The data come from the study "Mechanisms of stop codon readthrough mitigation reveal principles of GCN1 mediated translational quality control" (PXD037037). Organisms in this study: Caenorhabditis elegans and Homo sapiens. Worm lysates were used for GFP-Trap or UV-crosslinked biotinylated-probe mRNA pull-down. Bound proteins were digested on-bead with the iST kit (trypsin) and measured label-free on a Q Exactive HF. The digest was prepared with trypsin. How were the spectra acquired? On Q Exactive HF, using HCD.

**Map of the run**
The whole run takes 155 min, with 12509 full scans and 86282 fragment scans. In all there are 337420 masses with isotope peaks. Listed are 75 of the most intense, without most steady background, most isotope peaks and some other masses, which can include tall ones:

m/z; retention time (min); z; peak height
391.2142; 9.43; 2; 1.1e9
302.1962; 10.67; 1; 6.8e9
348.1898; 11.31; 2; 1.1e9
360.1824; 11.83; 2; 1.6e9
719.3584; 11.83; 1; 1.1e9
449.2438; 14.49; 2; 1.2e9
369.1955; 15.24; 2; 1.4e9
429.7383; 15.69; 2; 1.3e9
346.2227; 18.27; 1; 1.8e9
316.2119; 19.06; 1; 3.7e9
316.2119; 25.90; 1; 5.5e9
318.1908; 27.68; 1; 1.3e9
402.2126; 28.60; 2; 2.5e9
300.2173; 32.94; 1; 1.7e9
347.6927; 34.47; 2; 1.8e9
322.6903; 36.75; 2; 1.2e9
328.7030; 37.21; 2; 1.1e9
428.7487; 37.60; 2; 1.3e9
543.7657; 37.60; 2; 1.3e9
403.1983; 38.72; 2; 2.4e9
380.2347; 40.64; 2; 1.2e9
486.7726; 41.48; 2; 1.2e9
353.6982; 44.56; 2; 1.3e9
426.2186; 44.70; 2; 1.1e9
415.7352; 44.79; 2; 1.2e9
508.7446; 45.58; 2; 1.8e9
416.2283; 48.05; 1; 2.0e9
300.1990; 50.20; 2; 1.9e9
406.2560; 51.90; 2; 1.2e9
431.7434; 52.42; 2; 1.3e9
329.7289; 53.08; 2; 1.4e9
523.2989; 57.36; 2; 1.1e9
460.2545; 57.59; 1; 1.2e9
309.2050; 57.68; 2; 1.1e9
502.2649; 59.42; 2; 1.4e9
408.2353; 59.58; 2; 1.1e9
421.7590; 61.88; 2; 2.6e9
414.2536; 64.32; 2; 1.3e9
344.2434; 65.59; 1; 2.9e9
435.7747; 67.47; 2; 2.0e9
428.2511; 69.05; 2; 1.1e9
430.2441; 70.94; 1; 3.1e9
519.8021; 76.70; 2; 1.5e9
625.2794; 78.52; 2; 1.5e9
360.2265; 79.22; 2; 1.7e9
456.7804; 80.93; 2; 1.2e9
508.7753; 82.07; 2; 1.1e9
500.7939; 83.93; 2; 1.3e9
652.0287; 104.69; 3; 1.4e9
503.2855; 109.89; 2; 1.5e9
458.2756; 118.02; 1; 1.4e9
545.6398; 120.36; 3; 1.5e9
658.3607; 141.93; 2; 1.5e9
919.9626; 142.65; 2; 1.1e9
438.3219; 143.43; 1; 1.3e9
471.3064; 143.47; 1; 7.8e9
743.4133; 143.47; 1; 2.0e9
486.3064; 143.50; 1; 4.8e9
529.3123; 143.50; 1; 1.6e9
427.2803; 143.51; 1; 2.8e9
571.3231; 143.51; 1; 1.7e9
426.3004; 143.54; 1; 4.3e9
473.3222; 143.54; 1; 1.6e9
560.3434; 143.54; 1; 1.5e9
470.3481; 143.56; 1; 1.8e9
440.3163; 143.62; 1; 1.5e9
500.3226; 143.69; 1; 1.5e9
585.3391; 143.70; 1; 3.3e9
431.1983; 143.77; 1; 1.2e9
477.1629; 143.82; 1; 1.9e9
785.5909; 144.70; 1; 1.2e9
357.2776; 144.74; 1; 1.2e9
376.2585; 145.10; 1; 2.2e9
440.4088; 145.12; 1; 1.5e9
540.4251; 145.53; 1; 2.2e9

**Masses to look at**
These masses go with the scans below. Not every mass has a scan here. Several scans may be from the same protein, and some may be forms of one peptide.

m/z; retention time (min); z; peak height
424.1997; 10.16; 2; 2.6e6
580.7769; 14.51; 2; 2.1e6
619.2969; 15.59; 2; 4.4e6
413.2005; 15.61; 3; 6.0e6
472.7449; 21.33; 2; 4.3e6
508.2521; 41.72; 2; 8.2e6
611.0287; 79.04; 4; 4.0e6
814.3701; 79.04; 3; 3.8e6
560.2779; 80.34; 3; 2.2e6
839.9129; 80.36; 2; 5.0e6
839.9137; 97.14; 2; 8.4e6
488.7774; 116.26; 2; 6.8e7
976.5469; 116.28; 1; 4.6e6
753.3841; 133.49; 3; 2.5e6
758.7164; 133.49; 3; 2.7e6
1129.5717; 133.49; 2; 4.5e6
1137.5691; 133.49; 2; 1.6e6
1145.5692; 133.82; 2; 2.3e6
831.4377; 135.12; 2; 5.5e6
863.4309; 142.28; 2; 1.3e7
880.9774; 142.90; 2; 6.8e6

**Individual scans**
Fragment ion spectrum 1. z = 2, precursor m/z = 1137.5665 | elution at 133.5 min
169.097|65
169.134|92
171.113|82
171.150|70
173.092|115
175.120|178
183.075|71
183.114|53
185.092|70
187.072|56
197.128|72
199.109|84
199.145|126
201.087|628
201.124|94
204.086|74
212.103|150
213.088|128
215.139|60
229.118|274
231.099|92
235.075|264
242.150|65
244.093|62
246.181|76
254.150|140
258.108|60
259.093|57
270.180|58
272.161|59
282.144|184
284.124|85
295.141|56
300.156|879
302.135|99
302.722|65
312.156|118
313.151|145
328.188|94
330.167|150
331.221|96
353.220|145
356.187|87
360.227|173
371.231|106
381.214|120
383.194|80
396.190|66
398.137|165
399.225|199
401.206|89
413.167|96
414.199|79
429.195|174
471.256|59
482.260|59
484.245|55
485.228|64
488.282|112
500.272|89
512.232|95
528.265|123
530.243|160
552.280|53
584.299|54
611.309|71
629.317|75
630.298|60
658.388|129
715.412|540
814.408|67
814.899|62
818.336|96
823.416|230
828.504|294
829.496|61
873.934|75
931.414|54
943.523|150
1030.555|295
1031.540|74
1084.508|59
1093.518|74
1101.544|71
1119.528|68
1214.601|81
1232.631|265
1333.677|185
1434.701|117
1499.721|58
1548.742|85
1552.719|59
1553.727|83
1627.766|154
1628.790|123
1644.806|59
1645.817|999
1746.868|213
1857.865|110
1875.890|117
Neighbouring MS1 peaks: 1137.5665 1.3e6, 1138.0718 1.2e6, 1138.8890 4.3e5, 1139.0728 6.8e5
Explained peaks: 246.18 y(2) | 360.23 y(3) | 488.28 y(4) | 658.39 y(6) | 715.41 y(7) | 828.50 y(8) | 943.52 y(9) | 1030.56 y(10) | 1232.63 y(11) | 1333.68 y(12) | 1645.82 y(15) | 823.42 y(15)^2 | 1746.87 y(16) | 873.93 y(16)^2 | 1875.89 y(17) | 201.09 b(2) | 300.16 b(3) | 399.23 b(4) | 528.27 b(5) | 629.32 b(6) | 471.26 y(4)-NH3 | 1214.60 y(11)-H2O | 1628.79 y(15)-NH3 | 814.41 y(15)-H2O^2 | 814.90 y(15)-NH3^2 | 183.08 b(2)-H2O | 282.14 b(3)-H2O | 381.21 b(4)-H2O | 611.31 b(6)-H2O | 173.09 a(2) | 272.16 a(3) | 371.23 a(4) | 500.27 a(5) | 171.11 internal AV | 171.15 internal VV-CO | 199.11 internal TP | 199.15 internal VV | 201.12 internal VE-CO | 212.10 internal PN | 213.09 internal ET-H2O | 229.12 internal VE | 231.10 internal ET | 242.15 internal LQ | 270.18 internal AVV | 295.14 internal TPN-H2O | 312.16 internal VET-H2O | 313.15 internal TPN | 328.19 internal VVE | 330.17 internal VET | 414.20 internal TPNT
Potential peptides:
1. EAVVETPNTTW(ox)SDIGGLQNVK, fairly high, 90%
Protein: Transitional endoplasmic reticulum ATPase homolog 1 (cdc-48.1, P54811) (or a close relative)

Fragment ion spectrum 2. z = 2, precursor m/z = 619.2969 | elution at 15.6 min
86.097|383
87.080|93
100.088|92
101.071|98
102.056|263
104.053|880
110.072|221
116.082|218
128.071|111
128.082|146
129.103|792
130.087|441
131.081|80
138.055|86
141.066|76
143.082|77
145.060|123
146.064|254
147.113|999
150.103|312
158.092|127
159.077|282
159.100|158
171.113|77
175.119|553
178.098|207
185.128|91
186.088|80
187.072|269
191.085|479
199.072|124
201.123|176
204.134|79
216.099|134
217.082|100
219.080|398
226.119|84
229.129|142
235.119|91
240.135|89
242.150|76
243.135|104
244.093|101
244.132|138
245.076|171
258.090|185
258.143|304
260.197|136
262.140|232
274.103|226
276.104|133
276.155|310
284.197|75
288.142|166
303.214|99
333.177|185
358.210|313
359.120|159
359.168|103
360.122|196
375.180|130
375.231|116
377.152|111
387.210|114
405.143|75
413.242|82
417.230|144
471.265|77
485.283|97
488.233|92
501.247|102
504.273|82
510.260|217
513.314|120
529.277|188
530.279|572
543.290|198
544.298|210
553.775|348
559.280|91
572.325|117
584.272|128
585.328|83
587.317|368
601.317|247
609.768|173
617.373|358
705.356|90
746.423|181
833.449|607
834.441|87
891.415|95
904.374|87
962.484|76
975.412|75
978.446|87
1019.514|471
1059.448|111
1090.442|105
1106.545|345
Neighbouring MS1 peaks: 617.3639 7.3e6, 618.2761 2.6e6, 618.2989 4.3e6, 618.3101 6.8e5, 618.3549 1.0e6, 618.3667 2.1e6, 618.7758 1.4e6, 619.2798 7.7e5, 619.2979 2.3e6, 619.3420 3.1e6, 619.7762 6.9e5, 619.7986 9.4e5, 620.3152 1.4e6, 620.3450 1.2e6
Explained peaks: 147.11 y(1) | 303.21 y(2) | 617.37 y(5) | 746.42 y(6) | 833.45 y(7) | 417.23 y(7)^2 | 962.48 y(8) | 1019.51 y(9) | 510.26 y(9)^2 | 1106.55 y(10) | 553.78 y(10)^2 | 219.08 b(2) | 276.10 b(3) | 405.14 b(4) | 129.10 y(1)-H2O | 130.09 y(1)-NH3 | 513.31 y(4)-NH3 | 258.09 b(3)-H2O | 191.09 a(2) | 377.15 a(4) | 274.10 internal SGE | 471.27 internal SNLR | 86.10 imm. L/I | 102.06 imm. E | 104.05 imm. M
Potential peptides:
1. MSGESESNLRK, high, 99%
Protein: Transitional endoplasmic reticulum ATPase homolog 1 (cdc-48.1, P54811) (or a close relative)

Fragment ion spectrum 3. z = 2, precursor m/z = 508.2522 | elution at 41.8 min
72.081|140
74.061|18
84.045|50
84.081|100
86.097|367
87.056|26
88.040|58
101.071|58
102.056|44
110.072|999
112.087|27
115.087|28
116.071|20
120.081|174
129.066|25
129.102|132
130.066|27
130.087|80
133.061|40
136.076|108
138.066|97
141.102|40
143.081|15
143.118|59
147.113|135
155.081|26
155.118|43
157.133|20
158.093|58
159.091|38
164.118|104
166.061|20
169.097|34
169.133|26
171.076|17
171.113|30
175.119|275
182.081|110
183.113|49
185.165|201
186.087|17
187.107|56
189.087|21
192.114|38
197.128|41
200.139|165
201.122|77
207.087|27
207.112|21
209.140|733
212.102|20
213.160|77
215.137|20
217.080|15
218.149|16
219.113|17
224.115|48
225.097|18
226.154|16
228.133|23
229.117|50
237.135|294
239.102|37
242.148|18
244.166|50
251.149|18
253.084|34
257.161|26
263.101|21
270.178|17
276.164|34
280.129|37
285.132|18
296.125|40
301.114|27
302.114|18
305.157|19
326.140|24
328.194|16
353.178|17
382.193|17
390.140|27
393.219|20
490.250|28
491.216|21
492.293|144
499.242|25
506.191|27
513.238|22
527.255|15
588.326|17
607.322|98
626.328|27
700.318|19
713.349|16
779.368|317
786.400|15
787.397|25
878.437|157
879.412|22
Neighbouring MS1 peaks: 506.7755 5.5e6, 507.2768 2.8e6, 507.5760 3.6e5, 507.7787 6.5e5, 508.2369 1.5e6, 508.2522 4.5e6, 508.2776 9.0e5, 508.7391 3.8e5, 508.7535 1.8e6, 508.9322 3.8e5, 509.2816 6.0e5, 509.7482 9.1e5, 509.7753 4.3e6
Explained peaks: 175.12 y(1) | 492.29 y(4) | 607.32 y(5) | 779.37 y(7) | 878.44 y(8) | 237.14 b(2) | 158.09 y(1)-NH3 | 257.16 y(2)-NH3 | 328.19 y(3)-NH3 | 209.14 a(2) | 499.24 parent-H2O^2 | 143.12 internal AV-CO | 171.11 internal AV | 219.11 internal FA | 263.10 internal DF | 72.08 imm. V | 88.04 imm. D | 110.07 imm. H | 112.09 imm. R-NH3 | 120.08 imm. F
Potential peptides:
1. HVGDDFAVR, high, 99%
Protein: Putative transporter svop-1 (svop-1, P30638)

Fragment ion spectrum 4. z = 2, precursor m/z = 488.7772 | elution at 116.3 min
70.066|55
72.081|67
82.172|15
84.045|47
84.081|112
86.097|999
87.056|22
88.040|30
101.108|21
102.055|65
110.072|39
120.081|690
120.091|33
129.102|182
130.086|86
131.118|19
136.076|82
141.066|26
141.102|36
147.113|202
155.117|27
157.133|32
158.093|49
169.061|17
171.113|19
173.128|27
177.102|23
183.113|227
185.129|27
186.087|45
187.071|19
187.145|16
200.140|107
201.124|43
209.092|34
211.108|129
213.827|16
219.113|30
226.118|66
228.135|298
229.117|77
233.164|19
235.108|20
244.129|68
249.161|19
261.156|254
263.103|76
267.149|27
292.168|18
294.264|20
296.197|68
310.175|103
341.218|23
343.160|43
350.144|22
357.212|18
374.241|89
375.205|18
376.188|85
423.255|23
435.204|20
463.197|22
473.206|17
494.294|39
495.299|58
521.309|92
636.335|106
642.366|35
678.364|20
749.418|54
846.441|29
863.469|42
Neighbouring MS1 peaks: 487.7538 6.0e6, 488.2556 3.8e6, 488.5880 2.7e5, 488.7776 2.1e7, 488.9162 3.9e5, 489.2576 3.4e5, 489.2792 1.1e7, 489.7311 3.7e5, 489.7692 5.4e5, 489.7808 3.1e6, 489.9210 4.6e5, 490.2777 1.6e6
Explained peaks: 147.11 y(1) | 261.16 y(2) | 374.24 y(3) | 521.31 y(4) | 636.34 y(5) | 749.42 y(6) | 863.47 y(7) | 228.14 b(2) | 341.22 b(3) | 129.10 y(1)-H2O | 130.09 y(1)-NH3 | 244.13 y(2)-NH3 | 357.21 y(3)-NH3 | 846.44 y(7)-NH3 | 211.11 b(2)-NH3 | 200.14 a(2) | 201.12 internal ID-CO | 229.12 internal ID | 235.11 internal DF-CO | 263.10 internal DF | 343.16 internal NID | 375.21 internal FLN | 376.19 internal IDF | 84.08 imm. K-NH3 | 86.10 imm. L/I | 87.06 imm. N | 88.04 imm. D | 101.11 imm. K | 120.08 imm. F
Potential peptides:
1. LNIDFLNK, high, 99%
Protein: V-type proton ATPase subunit C (vha-11, Q9XXU9)

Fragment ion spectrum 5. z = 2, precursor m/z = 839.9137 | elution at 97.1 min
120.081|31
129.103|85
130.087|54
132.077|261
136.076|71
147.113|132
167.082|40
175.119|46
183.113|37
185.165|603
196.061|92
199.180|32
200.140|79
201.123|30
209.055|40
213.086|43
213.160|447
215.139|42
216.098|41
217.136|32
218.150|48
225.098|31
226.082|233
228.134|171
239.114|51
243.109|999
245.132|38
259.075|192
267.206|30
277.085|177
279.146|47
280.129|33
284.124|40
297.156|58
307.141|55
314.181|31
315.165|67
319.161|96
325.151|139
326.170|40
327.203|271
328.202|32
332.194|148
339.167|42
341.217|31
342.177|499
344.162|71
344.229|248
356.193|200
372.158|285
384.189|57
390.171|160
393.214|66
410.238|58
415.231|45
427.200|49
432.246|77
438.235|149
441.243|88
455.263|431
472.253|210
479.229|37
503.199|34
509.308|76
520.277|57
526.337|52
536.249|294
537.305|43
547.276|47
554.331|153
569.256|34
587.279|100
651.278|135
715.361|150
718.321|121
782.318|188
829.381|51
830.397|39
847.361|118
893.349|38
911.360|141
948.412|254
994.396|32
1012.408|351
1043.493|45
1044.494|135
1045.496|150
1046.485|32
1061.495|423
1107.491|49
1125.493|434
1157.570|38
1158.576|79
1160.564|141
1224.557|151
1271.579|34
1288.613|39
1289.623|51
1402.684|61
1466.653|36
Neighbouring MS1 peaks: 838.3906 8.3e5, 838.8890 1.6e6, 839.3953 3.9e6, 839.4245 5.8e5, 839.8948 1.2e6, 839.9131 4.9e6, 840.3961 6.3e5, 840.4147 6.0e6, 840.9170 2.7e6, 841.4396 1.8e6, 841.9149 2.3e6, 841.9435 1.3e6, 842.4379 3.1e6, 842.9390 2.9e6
Explained peaks: 147.11 y(1) | 218.15 y(2) | 332.19 y(3) | 479.23 y(4) | 536.25 y(5) | 651.28 y(6) | 782.32 y(7) | 911.36 y(8) | 1012.41 y(9) | 1125.49 y(10) | 1224.56 y(11) | 1466.65 y(13) | 213.16 b(2) | 327.20 b(3) | 455.26 b(4) | 554.33 b(5) | 129.10 y(1)-H2O | 130.09 y(1)-NH3 | 200.14 y(2)-H2O | 201.12 y(2)-NH3 | 314.18 y(3)-H2O | 315.17 y(3)-NH3 | 415.23 y(4)-CH4SO | 472.25 y(5)-CH4SO | 587.28 y(6)-CH4SO | 718.32 y(7)-CH4SO | 847.36 y(8)-CH4SO | 893.35 y(8)-H2O | 948.41 y(9)-CH4SO | 994.40 y(9)-H2O | 1061.50 y(10)-CH4SO | 1107.49 y(10)-H2O | 1160.56 y(11)-CH4SO | 1288.61 y(12)-CH4SO | 438.24 b(4)-NH3 | 537.31 b(5)-NH3 | 185.17 a(2) | 526.34 a(5) | 341.22 internal QVL | 342.18 internal NQV | 356.19 internal INQ | 1289.62 y(12)-CH4SO isotope
Potential peptides:
1. VINQVLTEMDGM(ox)NAK, high, 99%
Protein: Transitional endoplasmic reticulum ATPase homolog 1 (cdc-48.1, P54811) (or a close relative)

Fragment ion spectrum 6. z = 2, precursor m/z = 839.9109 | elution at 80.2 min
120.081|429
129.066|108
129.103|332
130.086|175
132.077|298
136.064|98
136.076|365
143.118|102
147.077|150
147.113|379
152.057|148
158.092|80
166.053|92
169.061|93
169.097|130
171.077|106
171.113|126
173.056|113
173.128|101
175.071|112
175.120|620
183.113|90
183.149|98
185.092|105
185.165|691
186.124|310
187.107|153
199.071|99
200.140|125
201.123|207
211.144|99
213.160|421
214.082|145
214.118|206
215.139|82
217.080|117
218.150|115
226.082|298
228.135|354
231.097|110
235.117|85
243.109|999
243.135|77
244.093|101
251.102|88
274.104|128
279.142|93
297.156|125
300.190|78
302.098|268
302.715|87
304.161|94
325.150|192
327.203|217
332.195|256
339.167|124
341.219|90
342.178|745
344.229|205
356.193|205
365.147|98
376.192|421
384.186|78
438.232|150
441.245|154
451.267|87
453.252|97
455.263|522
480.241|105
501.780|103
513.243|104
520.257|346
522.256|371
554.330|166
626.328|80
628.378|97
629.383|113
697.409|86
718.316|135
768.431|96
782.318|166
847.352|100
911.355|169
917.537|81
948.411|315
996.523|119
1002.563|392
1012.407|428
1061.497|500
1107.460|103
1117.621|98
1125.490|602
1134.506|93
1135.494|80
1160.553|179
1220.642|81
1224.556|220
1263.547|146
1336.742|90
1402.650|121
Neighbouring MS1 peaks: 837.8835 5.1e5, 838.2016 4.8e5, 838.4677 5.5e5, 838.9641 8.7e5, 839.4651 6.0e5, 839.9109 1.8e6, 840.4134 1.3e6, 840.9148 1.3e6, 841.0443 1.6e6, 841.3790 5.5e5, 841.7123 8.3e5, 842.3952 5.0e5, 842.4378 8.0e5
Same precursor as scan 5, but 17 min earlier. A modification may sit on another residue here, which would move the fragments between the two sites. Shared peaks include that scan's y(1), y(2), y(3), y(7), y(8), y(9), y(10) and y(11).
Explained peaks: 147.11 y(1) | 218.15 y(2) | 332.20 y(3) | 520.26 y(5) | 782.32 y(7) | 911.36 y(8) | 1012.41 y(9) | 1125.49 y(10) | 1224.56 y(11) | 213.16 b(2) | 327.20 b(3) | 455.26 b(4) | 554.33 b(5) | 129.10 y(1)-H2O | 130.09 y(1)-NH3 | 200.14 y(2)-H2O | 201.12 y(2)-NH3 | 718.32 y(7)-CH4SO | 948.41 y(9)-CH4SO | 1061.50 y(10)-CH4SO | 438.23 b(4)-NH3 | 185.17 a(2) | 341.22 internal QVL | 342.18 internal NQV | 356.19 internal INQ
Potential peptides:
1. VINQVLTEM(ox)DGMNAK, high, 98%
Protein: Transitional endoplasmic reticulum ATPase homolog 1 (cdc-48.1, P54811) (or a close relative)

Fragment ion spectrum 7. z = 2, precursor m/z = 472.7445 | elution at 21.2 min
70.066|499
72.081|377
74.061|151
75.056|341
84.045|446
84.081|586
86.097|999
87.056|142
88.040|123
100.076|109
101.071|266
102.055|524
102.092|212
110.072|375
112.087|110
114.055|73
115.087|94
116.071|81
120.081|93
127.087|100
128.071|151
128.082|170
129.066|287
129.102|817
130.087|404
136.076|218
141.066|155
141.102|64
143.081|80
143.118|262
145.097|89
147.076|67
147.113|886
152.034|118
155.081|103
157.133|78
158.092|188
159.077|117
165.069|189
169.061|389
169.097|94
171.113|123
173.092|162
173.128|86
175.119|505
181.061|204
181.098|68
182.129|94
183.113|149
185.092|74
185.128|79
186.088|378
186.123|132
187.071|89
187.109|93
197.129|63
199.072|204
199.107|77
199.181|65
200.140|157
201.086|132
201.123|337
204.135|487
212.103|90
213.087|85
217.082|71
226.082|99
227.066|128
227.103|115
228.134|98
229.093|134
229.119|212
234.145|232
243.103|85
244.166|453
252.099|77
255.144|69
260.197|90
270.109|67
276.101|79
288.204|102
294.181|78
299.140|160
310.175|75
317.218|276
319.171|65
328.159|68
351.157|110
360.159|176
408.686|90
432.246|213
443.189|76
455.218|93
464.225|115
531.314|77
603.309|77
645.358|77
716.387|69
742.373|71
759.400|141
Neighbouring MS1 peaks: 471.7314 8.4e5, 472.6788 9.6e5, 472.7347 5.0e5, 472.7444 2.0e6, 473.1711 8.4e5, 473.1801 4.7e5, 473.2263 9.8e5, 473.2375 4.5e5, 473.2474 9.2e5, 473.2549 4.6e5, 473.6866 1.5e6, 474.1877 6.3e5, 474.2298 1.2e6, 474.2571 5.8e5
Explained peaks: 147.11 y(1) | 204.14 y(2) | 317.22 y(3) | 432.25 y(4) | 531.31 y(5) | 645.36 y(6) | 759.40 y(7) | 186.09 b(2) | 129.10 y(1)-H2O | 130.09 y(1)-NH3 | 186.12 y(2)-H2O | 187.11 y(2)-NH3 | 742.37 y(7)-NH3 | 169.06 b(2)-NH3 | 158.09 a(2) | 328.16 internal NNV | 443.19 internal NNVD | 72.08 imm. V | 84.05 imm. Q-NH3 | 84.08 imm. K-NH3 | 86.10 imm. L/I | 87.06 imm. N | 88.04 imm. D | 101.07 imm. Q
Potential peptides:
1. GQNNVDLGK, high, 99%
Protein: TPR_REGION domain-containing protein (ttc-17, Q22554)

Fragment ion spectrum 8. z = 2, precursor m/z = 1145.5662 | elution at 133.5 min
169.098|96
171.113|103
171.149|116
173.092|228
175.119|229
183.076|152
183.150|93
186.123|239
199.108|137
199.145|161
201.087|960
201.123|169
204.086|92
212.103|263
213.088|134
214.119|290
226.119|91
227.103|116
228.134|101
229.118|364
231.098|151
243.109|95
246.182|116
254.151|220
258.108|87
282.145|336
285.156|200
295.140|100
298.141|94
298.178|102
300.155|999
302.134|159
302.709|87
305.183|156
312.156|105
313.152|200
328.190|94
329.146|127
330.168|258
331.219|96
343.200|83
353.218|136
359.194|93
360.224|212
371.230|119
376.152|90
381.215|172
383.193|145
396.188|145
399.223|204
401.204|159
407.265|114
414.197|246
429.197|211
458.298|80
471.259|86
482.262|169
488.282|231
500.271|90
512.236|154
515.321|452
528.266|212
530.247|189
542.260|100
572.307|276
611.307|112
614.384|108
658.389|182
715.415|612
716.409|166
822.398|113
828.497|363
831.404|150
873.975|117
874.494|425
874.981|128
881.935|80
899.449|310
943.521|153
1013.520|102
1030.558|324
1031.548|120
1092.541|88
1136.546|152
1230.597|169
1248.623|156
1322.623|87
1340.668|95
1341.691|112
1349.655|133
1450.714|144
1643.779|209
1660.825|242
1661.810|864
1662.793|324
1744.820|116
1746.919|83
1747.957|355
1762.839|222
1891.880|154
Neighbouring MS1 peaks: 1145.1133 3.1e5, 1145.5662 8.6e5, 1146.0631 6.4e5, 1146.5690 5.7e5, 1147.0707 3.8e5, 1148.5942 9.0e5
Relative to scan 1, this peptide measures about 16.00 Da heavier. Shared peaks include scan 1's y(2), y(3), y(4), y(6), y(7), y(8), y(9) and y(10). Shifted by that mass, divided by the ion's charge: scan 1's y(11) to 1248.62, y(12) to 1349.66, y(15) to 1661.81, y(15)^2 to 831.40, y(16)^2 to 881.94.
Explained peaks: 246.18 y(2) | 360.22 y(3) | 488.28 y(4) | 658.39 y(6) | 715.42 y(7) | 828.50 y(8) | 943.52 y(9) | 1030.56 y(10) | 1248.62 y(11) | 1349.66 y(12) | 1450.71 y(13) | 1661.81 y(15) | 831.40 y(15)^2 | 881.94 y(16)^2 | 201.09 b(2) | 300.16 b(3) | 399.22 b(4) | 528.27 b(5) | 343.20 y(3)-NH3 | 471.26 y(4)-NH3 | 1013.52 y(10)-NH3 | 183.08 b(2)-H2O | 282.15 b(3)-H2O | 381.22 b(4)-H2O | 611.31 b(6)-H2O | 822.40 b(8)-H2O | 173.09 a(2) | 371.23 a(4) | 500.27 a(5) | 1136.55 parent-H2O^2 | 171.11 internal AV | 171.15 internal VV-CO | 186.12 internal NV-CO | 199.11 internal TP | 199.15 internal VV | 201.12 internal VE-CO | 212.10 internal PN | 213.09 internal ET-H2O | 214.12 internal NV | 228.13 internal IGG | 229.12 internal VE | 231.10 internal ET | 243.11 internal QN | 295.14 internal TPN-H2O | 312.16 internal VET-H2O | 313.15 internal TPN | 328.19 internal VVE | 330.17 internal VET | 414.20 internal TPNT
Potential peptides:
1. EAVVETPNTTW(diox)SDIGGLQNVK, fairly high, 90%
Protein: Transitional endoplasmic reticulum ATPase homolog 1 (cdc-48.1, P54811) (or a close relative)

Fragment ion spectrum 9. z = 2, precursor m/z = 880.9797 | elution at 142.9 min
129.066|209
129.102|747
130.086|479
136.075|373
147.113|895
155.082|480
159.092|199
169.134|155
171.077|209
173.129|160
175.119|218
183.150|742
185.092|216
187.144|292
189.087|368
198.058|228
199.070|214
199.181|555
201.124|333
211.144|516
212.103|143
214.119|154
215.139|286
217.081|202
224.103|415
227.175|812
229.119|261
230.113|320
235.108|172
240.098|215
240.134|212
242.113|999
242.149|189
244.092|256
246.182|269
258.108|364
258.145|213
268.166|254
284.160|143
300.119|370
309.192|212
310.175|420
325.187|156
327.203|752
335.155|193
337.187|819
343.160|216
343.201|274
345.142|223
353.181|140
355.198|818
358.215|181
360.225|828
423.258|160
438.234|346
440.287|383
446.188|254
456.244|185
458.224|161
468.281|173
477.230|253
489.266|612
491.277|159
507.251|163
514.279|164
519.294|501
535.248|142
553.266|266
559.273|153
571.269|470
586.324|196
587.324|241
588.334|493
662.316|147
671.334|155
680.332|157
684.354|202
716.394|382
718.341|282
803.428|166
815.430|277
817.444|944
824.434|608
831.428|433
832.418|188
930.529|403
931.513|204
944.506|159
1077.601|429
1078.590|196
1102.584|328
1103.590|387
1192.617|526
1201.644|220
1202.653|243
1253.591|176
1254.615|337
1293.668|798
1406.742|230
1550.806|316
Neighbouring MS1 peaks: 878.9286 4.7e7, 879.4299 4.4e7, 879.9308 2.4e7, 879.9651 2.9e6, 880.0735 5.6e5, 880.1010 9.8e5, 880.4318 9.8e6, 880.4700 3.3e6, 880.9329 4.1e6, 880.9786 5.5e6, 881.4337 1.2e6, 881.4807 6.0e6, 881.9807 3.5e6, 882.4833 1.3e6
Explained peaks: 147.11 y(1) | 246.18 y(2) | 360.23 y(3) | 489.27 y(4) | 588.33 y(5) | 716.39 y(6) | 817.44 y(7) | 930.53 y(8) | 1077.60 y(9) | 1192.62 y(10) | 1293.67 y(11) | 1406.74 y(12) | 1550.81 y(14) | 824.43 y(15)^2 | 211.14 b(2) | 268.17 b(3) | 355.20 b(4) | 468.28 b(5) | 684.35 b(7) | 831.43 b(8) | 944.51 b(9) | 129.10 y(1)-H2O | 130.09 y(1)-NH3 | 343.20 y(3)-NH3 | 815.43 y(15)-H2O^2 | 337.19 b(4)-H2O | 183.15 a(2) | 327.20 a(4) | 440.29 a(5) | 803.43 a(8) | 224.10 internal PGS-H2O | 240.13 internal GSL-H2O | 242.11 internal PGS | 258.15 internal GSL | 343.16 internal VEN | 456.24 internal PGSLT | 458.22 internal TQVE | 571.27 internal PGSLTD
Potential peptides:
1. LPGSLTDFITQVENVK, high, 99%
Protein: TPR_REGION domain-containing protein (ttc-17, Q22554)

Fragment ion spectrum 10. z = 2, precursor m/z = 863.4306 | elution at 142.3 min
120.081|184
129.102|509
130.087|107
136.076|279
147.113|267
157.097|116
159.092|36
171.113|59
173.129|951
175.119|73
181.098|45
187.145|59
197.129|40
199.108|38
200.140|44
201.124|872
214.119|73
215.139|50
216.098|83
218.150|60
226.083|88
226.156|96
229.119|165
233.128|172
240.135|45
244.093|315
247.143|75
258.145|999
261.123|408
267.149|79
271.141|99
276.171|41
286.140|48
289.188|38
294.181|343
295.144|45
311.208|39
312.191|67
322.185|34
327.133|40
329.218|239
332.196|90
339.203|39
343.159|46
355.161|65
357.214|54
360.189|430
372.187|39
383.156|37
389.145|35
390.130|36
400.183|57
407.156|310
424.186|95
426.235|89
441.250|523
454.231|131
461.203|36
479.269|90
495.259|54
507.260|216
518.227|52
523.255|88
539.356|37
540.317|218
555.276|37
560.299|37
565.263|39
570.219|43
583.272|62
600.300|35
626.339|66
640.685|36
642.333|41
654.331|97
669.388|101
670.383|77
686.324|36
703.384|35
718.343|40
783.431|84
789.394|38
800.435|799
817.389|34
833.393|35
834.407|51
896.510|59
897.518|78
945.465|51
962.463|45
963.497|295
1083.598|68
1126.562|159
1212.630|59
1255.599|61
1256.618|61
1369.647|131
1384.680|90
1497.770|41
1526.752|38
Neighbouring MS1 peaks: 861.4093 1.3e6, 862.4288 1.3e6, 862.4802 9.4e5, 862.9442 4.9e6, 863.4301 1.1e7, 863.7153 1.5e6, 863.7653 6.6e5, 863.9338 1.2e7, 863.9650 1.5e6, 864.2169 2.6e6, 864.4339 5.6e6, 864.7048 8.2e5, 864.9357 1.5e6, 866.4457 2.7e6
Explained peaks: 147.11 y(1) | 294.18 y(2) | 441.25 y(3) | 540.32 y(4) | 703.38 y(5) | 800.44 y(6) | 963.50 y(7) | 1126.56 y(8) | 1255.60 y(9) | 1369.65 y(10) | 201.12 b(2) | 258.15 b(3) | 357.21 b(4) | 600.30 b(6) | 129.10 y(1)-H2O | 130.09 y(1)-NH3 | 276.17 y(2)-H2O | 555.28 y(8)-NH3^2 | 240.14 b(3)-H2O | 339.20 b(4)-H2O | 454.23 b(5)-NH3 | 583.27 b(6)-NH3 | 173.13 a(2) | 329.22 a(4) | 157.10 internal GV | 171.11 internal LG | 214.12 internal VN | 216.10 internal NE-CO | 226.08 internal NE-H2O | 233.13 internal YP-CO | 244.09 internal NE | 247.14 internal VF | 261.12 internal YP | 267.15 internal FF-CO | 271.14 internal GVN | 295.14 internal FF | 327.13 internal YY | 343.16 internal VNE | 360.19 internal PYV | 389.15 internal NEY-H2O | 400.18 internal GVNE | 407.16 internal NEY | 424.19 internal YYP | 507.26 internal PYVF | 523.26 internal YPYV | 570.22 internal NEYY | 654.33 internal PYVFF | 120.08 imm. F | 136.08 imm. Y
Potential peptides:
1. SLGVNEYYPYVFFK, high, 99%
Protein: V-type proton ATPase subunit C (vha-11, Q9XXU9)

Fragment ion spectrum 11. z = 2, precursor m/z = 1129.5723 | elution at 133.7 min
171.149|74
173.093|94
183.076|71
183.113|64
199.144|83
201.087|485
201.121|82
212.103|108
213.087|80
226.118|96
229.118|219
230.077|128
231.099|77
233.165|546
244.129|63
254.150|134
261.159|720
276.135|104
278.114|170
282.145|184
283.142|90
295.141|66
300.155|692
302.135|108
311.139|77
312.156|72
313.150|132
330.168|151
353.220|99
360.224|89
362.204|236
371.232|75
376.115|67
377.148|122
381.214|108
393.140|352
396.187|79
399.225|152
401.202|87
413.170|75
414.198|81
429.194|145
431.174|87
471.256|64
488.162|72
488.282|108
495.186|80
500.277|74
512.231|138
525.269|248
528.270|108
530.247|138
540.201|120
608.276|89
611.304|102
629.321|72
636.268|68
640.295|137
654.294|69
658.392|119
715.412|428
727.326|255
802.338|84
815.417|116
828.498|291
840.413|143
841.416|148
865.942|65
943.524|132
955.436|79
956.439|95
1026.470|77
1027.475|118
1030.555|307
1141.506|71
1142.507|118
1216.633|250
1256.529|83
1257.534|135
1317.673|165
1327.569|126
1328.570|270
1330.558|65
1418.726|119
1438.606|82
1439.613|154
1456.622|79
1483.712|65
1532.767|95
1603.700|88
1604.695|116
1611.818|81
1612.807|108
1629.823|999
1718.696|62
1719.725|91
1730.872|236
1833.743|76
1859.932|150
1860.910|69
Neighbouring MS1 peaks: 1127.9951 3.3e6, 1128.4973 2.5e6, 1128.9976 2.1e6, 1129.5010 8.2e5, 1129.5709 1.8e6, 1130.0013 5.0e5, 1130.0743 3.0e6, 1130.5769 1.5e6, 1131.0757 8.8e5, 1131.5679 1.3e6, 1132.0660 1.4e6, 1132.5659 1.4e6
Compared with scan 1, the neutral mass is about 15.99 Da lighter. Shared peaks include that scan's b(6), y(3), y(4), y(6), y(7), y(8), y(9) and y(10). Moved by the same mass, divided by the ion's charge: scan 1's y(11) to 1216.63, y(12) to 1317.67, y(15) to 1629.82, y(15)^2 to 815.42, y(16) to 1730.87.
Explained peaks: 360.22 y(3) | 488.28 y(4) | 658.39 y(6) | 715.41 y(7) | 828.50 y(8) | 943.52 y(9) | 1030.56 y(10) | 1216.63 y(11) | 1317.67 y(12) | 1418.73 y(13) | 1532.77 y(14) | 1629.82 y(15) | 815.42 y(15)^2 | 1730.87 y(16) | 865.94 y(16)^2 | 1859.93 y(17) | 201.09 b(2) | 300.16 b(3) | 399.23 b(4) | 528.27 b(5) | 629.32 b(6) | 840.41 b(8) | 471.26 y(4)-NH3 | 1611.82 y(15)-H2O | 1612.81 y(15)-NH3 | 183.08 b(2)-H2O | 282.15 b(3)-H2O | 381.21 b(4)-H2O | 611.30 b(6)-H2O | 173.09 a(2) | 371.23 a(4) | 171.15 internal VV-CO | 199.14 internal VV | 212.10 internal PN | 213.09 internal ET-H2O | 229.12 internal VE | 231.10 internal ET | 295.14 internal TPN-H2O | 312.16 internal VET-H2O | 313.15 internal TPN | 330.17 internal VET | 414.20 internal TPNT | 841.42 b(8) isotope
Potential peptides:
1. EAVVETPNTTWSDIGGLQNVK, high, 98%
Protein: Transitional endoplasmic reticulum ATPase homolog 1 (cdc-48.1, P54811) (or a close relative)

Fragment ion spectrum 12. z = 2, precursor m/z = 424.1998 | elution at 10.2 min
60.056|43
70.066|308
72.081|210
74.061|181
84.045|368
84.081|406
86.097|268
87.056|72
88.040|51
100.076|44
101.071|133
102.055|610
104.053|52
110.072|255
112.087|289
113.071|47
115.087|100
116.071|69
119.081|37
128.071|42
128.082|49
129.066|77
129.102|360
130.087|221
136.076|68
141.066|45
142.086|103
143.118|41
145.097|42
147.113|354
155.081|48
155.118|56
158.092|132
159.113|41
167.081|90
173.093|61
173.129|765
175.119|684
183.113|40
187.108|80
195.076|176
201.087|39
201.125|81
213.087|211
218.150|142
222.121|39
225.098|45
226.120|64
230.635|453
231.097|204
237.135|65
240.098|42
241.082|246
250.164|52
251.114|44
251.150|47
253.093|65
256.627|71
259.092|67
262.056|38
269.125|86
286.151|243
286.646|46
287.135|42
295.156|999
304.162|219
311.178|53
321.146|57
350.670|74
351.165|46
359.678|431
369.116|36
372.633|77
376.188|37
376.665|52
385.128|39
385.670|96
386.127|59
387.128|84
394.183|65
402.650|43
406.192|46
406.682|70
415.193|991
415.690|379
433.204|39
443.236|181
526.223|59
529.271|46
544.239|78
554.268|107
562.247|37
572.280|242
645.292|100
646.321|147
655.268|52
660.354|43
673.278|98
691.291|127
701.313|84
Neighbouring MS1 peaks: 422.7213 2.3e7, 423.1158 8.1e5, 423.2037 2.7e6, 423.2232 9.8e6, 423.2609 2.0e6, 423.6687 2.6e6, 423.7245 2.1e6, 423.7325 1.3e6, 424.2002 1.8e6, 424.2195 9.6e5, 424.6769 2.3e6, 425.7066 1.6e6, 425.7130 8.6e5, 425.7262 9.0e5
Explained peaks: no ion series assigned
Potential peptides: not identified

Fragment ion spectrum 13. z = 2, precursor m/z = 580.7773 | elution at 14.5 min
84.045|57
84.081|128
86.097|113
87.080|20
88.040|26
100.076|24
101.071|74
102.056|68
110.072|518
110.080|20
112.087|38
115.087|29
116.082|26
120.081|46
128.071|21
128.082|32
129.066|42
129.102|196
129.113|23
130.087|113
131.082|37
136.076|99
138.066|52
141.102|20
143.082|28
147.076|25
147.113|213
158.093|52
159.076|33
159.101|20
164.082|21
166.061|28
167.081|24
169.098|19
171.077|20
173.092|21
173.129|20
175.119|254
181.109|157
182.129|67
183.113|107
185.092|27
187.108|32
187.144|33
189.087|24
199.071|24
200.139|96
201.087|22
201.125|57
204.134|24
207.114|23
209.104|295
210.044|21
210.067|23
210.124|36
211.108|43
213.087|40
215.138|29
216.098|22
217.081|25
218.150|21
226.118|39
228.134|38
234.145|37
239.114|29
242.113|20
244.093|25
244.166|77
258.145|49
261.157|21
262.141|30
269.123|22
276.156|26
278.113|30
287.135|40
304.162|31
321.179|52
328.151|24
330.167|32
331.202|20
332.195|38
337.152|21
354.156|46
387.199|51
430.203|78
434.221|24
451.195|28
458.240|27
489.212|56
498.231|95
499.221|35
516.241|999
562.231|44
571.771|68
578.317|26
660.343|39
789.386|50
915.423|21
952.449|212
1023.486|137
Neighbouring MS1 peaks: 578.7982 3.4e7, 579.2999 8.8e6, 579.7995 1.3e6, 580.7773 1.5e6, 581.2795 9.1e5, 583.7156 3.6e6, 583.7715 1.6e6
Explained peaks: 175.12 y(1) | 660.34 y(6) | 789.39 y(7) | 952.45 y(8) | 1023.49 y(9) | 209.10 b(2) | 158.09 y(1)-NH3 | 354.16 b(3)-H2O | 181.11 a(2) | 571.77 parent-H2O^2 | 84.05 imm. E-H2O | 102.06 imm. E | 110.07 imm. H | 112.09 imm. R-NH3 | 129.11 imm. R | 136.08 imm. Y
Potential peptides:
1. HAYETNNVGR, high, 99%
Protein: Complex I assembly factor TIMMDC1, mitochondrial (CELE_Y38F2AR.3, I2HAE1)

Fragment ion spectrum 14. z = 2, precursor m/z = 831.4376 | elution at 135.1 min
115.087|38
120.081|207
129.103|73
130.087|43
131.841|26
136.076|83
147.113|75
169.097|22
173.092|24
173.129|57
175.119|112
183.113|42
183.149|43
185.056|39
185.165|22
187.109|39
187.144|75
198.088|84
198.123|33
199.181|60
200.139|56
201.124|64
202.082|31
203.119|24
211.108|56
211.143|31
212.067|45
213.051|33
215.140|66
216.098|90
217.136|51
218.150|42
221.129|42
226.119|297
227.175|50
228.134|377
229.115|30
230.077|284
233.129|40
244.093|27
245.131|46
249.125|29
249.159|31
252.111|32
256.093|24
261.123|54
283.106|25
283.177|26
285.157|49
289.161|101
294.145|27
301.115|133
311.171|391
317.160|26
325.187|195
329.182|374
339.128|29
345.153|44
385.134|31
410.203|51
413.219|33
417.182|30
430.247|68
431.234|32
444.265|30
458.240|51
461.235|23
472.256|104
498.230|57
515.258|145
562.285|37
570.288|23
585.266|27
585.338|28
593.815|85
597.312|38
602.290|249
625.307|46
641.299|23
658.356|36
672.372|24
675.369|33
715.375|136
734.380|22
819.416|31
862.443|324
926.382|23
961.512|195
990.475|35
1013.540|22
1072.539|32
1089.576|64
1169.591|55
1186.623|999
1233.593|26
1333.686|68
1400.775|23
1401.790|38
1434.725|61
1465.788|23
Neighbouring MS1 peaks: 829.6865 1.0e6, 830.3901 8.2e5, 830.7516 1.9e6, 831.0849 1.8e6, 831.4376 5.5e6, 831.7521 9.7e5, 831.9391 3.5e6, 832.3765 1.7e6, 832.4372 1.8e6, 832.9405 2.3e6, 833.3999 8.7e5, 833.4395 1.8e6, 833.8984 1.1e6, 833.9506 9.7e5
Explained peaks: 175.12 y(1) | 289.16 y(2) | 515.26 y(4) | 602.29 y(5) | 715.38 y(6) | 862.44 y(7) | 961.51 y(8) | 1089.58 y(9) | 1186.62 y(10) | 593.82 y(10)^2 | 1333.69 y(11) | 228.13 b(2) | 329.18 b(3) | 498.23 y(4)-NH3 | 585.27 y(5)-NH3 | 472.26 y(8)-H2O^2 | 1072.54 y(9)-NH3 | 1169.59 y(10)-NH3 | 211.11 b(2)-NH3 | 311.17 b(3)-H2O | 458.24 b(4)-H2O | 200.14 a(2) | 173.13 internal IS-CO | 183.11 internal IS-H2O | 198.09 internal NT-H2O | 198.12 internal PQ-CO | 201.12 internal IS | 216.10 internal NT | 221.13 internal TF-CO | 226.12 internal PQ | 244.09 internal EN | 245.13 internal FP | 249.13 internal TF | 325.19 internal PQV | 585.34 internal PQVFI | 672.37 internal PQVFIS | 120.08 imm. F
Potential peptides:
1. INTFPQVFISPENR, high, 99%
Protein: TPR_REGION domain-containing protein (ttc-17, Q22554)

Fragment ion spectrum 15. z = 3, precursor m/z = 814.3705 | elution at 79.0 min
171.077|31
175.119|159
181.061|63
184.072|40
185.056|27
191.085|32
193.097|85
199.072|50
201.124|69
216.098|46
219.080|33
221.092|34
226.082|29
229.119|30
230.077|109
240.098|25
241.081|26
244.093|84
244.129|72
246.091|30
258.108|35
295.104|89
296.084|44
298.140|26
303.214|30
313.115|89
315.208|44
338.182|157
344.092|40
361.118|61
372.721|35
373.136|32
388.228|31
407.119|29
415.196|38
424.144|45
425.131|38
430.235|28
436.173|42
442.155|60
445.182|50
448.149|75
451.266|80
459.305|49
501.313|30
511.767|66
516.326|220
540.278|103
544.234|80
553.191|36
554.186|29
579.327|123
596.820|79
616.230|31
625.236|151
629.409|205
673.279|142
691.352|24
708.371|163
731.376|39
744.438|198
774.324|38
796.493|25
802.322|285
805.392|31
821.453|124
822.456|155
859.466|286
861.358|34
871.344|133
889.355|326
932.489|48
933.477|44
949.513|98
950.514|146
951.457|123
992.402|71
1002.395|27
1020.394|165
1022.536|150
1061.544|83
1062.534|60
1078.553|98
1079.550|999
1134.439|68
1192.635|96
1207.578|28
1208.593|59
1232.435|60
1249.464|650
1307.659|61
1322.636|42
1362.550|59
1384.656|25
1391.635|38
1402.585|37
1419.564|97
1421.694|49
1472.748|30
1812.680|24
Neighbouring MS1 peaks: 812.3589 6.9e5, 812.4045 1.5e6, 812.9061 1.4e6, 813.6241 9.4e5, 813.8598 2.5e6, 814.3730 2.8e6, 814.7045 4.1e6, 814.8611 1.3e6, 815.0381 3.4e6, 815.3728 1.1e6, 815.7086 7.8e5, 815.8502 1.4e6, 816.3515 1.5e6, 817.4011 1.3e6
Explained peaks: 303.21 y(2) | 459.31 y(4) | 516.33 y(5) | 629.41 y(6) | 315.21 y(6)^2 | 744.44 y(7) | 372.72 y(7)^2 | 859.47 y(8) | 430.24 y(8)^2 | 1022.54 y(9) | 511.77 y(9)^2 | 1079.55 y(10) | 540.28 y(10)^2 | 1192.64 y(11) | 596.82 y(11)^2 | 1307.66 y(12) | 1421.69 y(13) | 415.20 b(3) | 544.23 b(4) | 673.28 b(5) | 802.32 b(6) | 889.36 b(7) | 445.18 b(7)^2 | 1020.39 b(8) | 1134.44 b(9) | 1249.46 b(10) | 625.24 b(10)^2 | 1362.55 b(11) | 1419.56 b(12) | 1812.68 b(15) | 1061.54 y(10)-H2O | 871.34 b(7)-H2O | 436.17 b(7)-H2O^2 | 1232.44 b(10)-NH3 | 616.23 b(10)-H2O^2 | 774.32 a(6) | 861.36 a(7) | 992.40 a(8) | 191.09 internal SM-CO | 193.10 internal GY-CO | 201.12 internal DI-CO | 219.08 internal SM | 221.09 internal GY | 229.12 internal DI | 230.08 internal ND | 246.09 internal MN | 361.12 internal MND | 448.15 internal SMND
Potential peptides:
1. REEEEESMNDIGYDDLGGVRK, high, 99%
Protein: Transitional endoplasmic reticulum ATPase homolog 1 (cdc-48.1, P54811)

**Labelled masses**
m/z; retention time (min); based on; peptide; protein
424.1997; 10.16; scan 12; not assigned; -
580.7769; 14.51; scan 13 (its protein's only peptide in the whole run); HAYETNNVGR; Complex I assembly factor TIMMDC1, mitochondrial (I2HAE1) (rests on one peptide)
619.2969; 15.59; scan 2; MSGESESNLRK; cdc-48.1 (or a close relative)
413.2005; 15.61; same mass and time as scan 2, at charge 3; MSGESESNLRK; cdc-48.1 (or a close relative)
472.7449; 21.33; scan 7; GQNNVDLGK; ttc-17
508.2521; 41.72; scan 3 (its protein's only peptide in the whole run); HVGDDFAVR; svop-1 (rests on one peptide)
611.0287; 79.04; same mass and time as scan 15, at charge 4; REEEEESMNDIGYDDLGGVRK; cdc-48.1
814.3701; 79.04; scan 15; REEEEESMNDIGYDDLGGVRK; cdc-48.1
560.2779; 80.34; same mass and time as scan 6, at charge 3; VINQVLTEM(ox)DGMNAK; cdc-48.1 (or a close relative)
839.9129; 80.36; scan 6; VINQVLTEM(ox)DGMNAK; cdc-48.1 (or a close relative)
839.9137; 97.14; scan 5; VINQVLTEMDGM(ox)NAK; cdc-48.1 (or a close relative)
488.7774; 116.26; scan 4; LNIDFLNK; vha-11
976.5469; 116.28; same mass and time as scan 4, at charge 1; LNIDFLNK; vha-11
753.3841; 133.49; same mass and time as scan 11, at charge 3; EAVVETPNTTWSDIGGLQNVK; cdc-48.1 (or a close relative)
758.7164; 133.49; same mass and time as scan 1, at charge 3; EAVVETPNTTW(ox)SDIGGLQNVK; cdc-48.1 (or a close relative)
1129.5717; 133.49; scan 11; EAVVETPNTTWSDIGGLQNVK; cdc-48.1 (or a close relative)
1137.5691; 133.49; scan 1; EAVVETPNTTW(ox)SDIGGLQNVK; cdc-48.1 (or a close relative)
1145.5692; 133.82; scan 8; EAVVETPNTTW(diox)SDIGGLQNVK; cdc-48.1 (or a close relative)
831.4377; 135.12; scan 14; INTFPQVFISPENR; ttc-17
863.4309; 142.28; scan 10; SLGVNEYYPYVFFK; vha-11
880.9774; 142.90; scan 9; LPGSLTDFITQVENVK; ttc-17

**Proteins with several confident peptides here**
- Scans 1, 2, 5, 6, 8, 11 and 15: 4 peptides of Transitional endoplasmic reticulum ATPase homolog 1 (cdc-48.1, P54811). These scans cover residues 197-217, 284-294, 472-492 and 607-621 of its 809 residues. 3 of the peptides could also come from a close relative.
- Scans 4 and 10: 2 peptides of V-type proton ATPase subunit C (vha-11, Q9XXU9). These scans cover residues 363-384 of its 384 residues.
- Scans 7, 9 and 14: 3 peptides of TPR_REGION domain-containing protein (ttc-17, Q22554). These scans cover residues 47-62, 164-172 and 596-609 of its 1280 residues.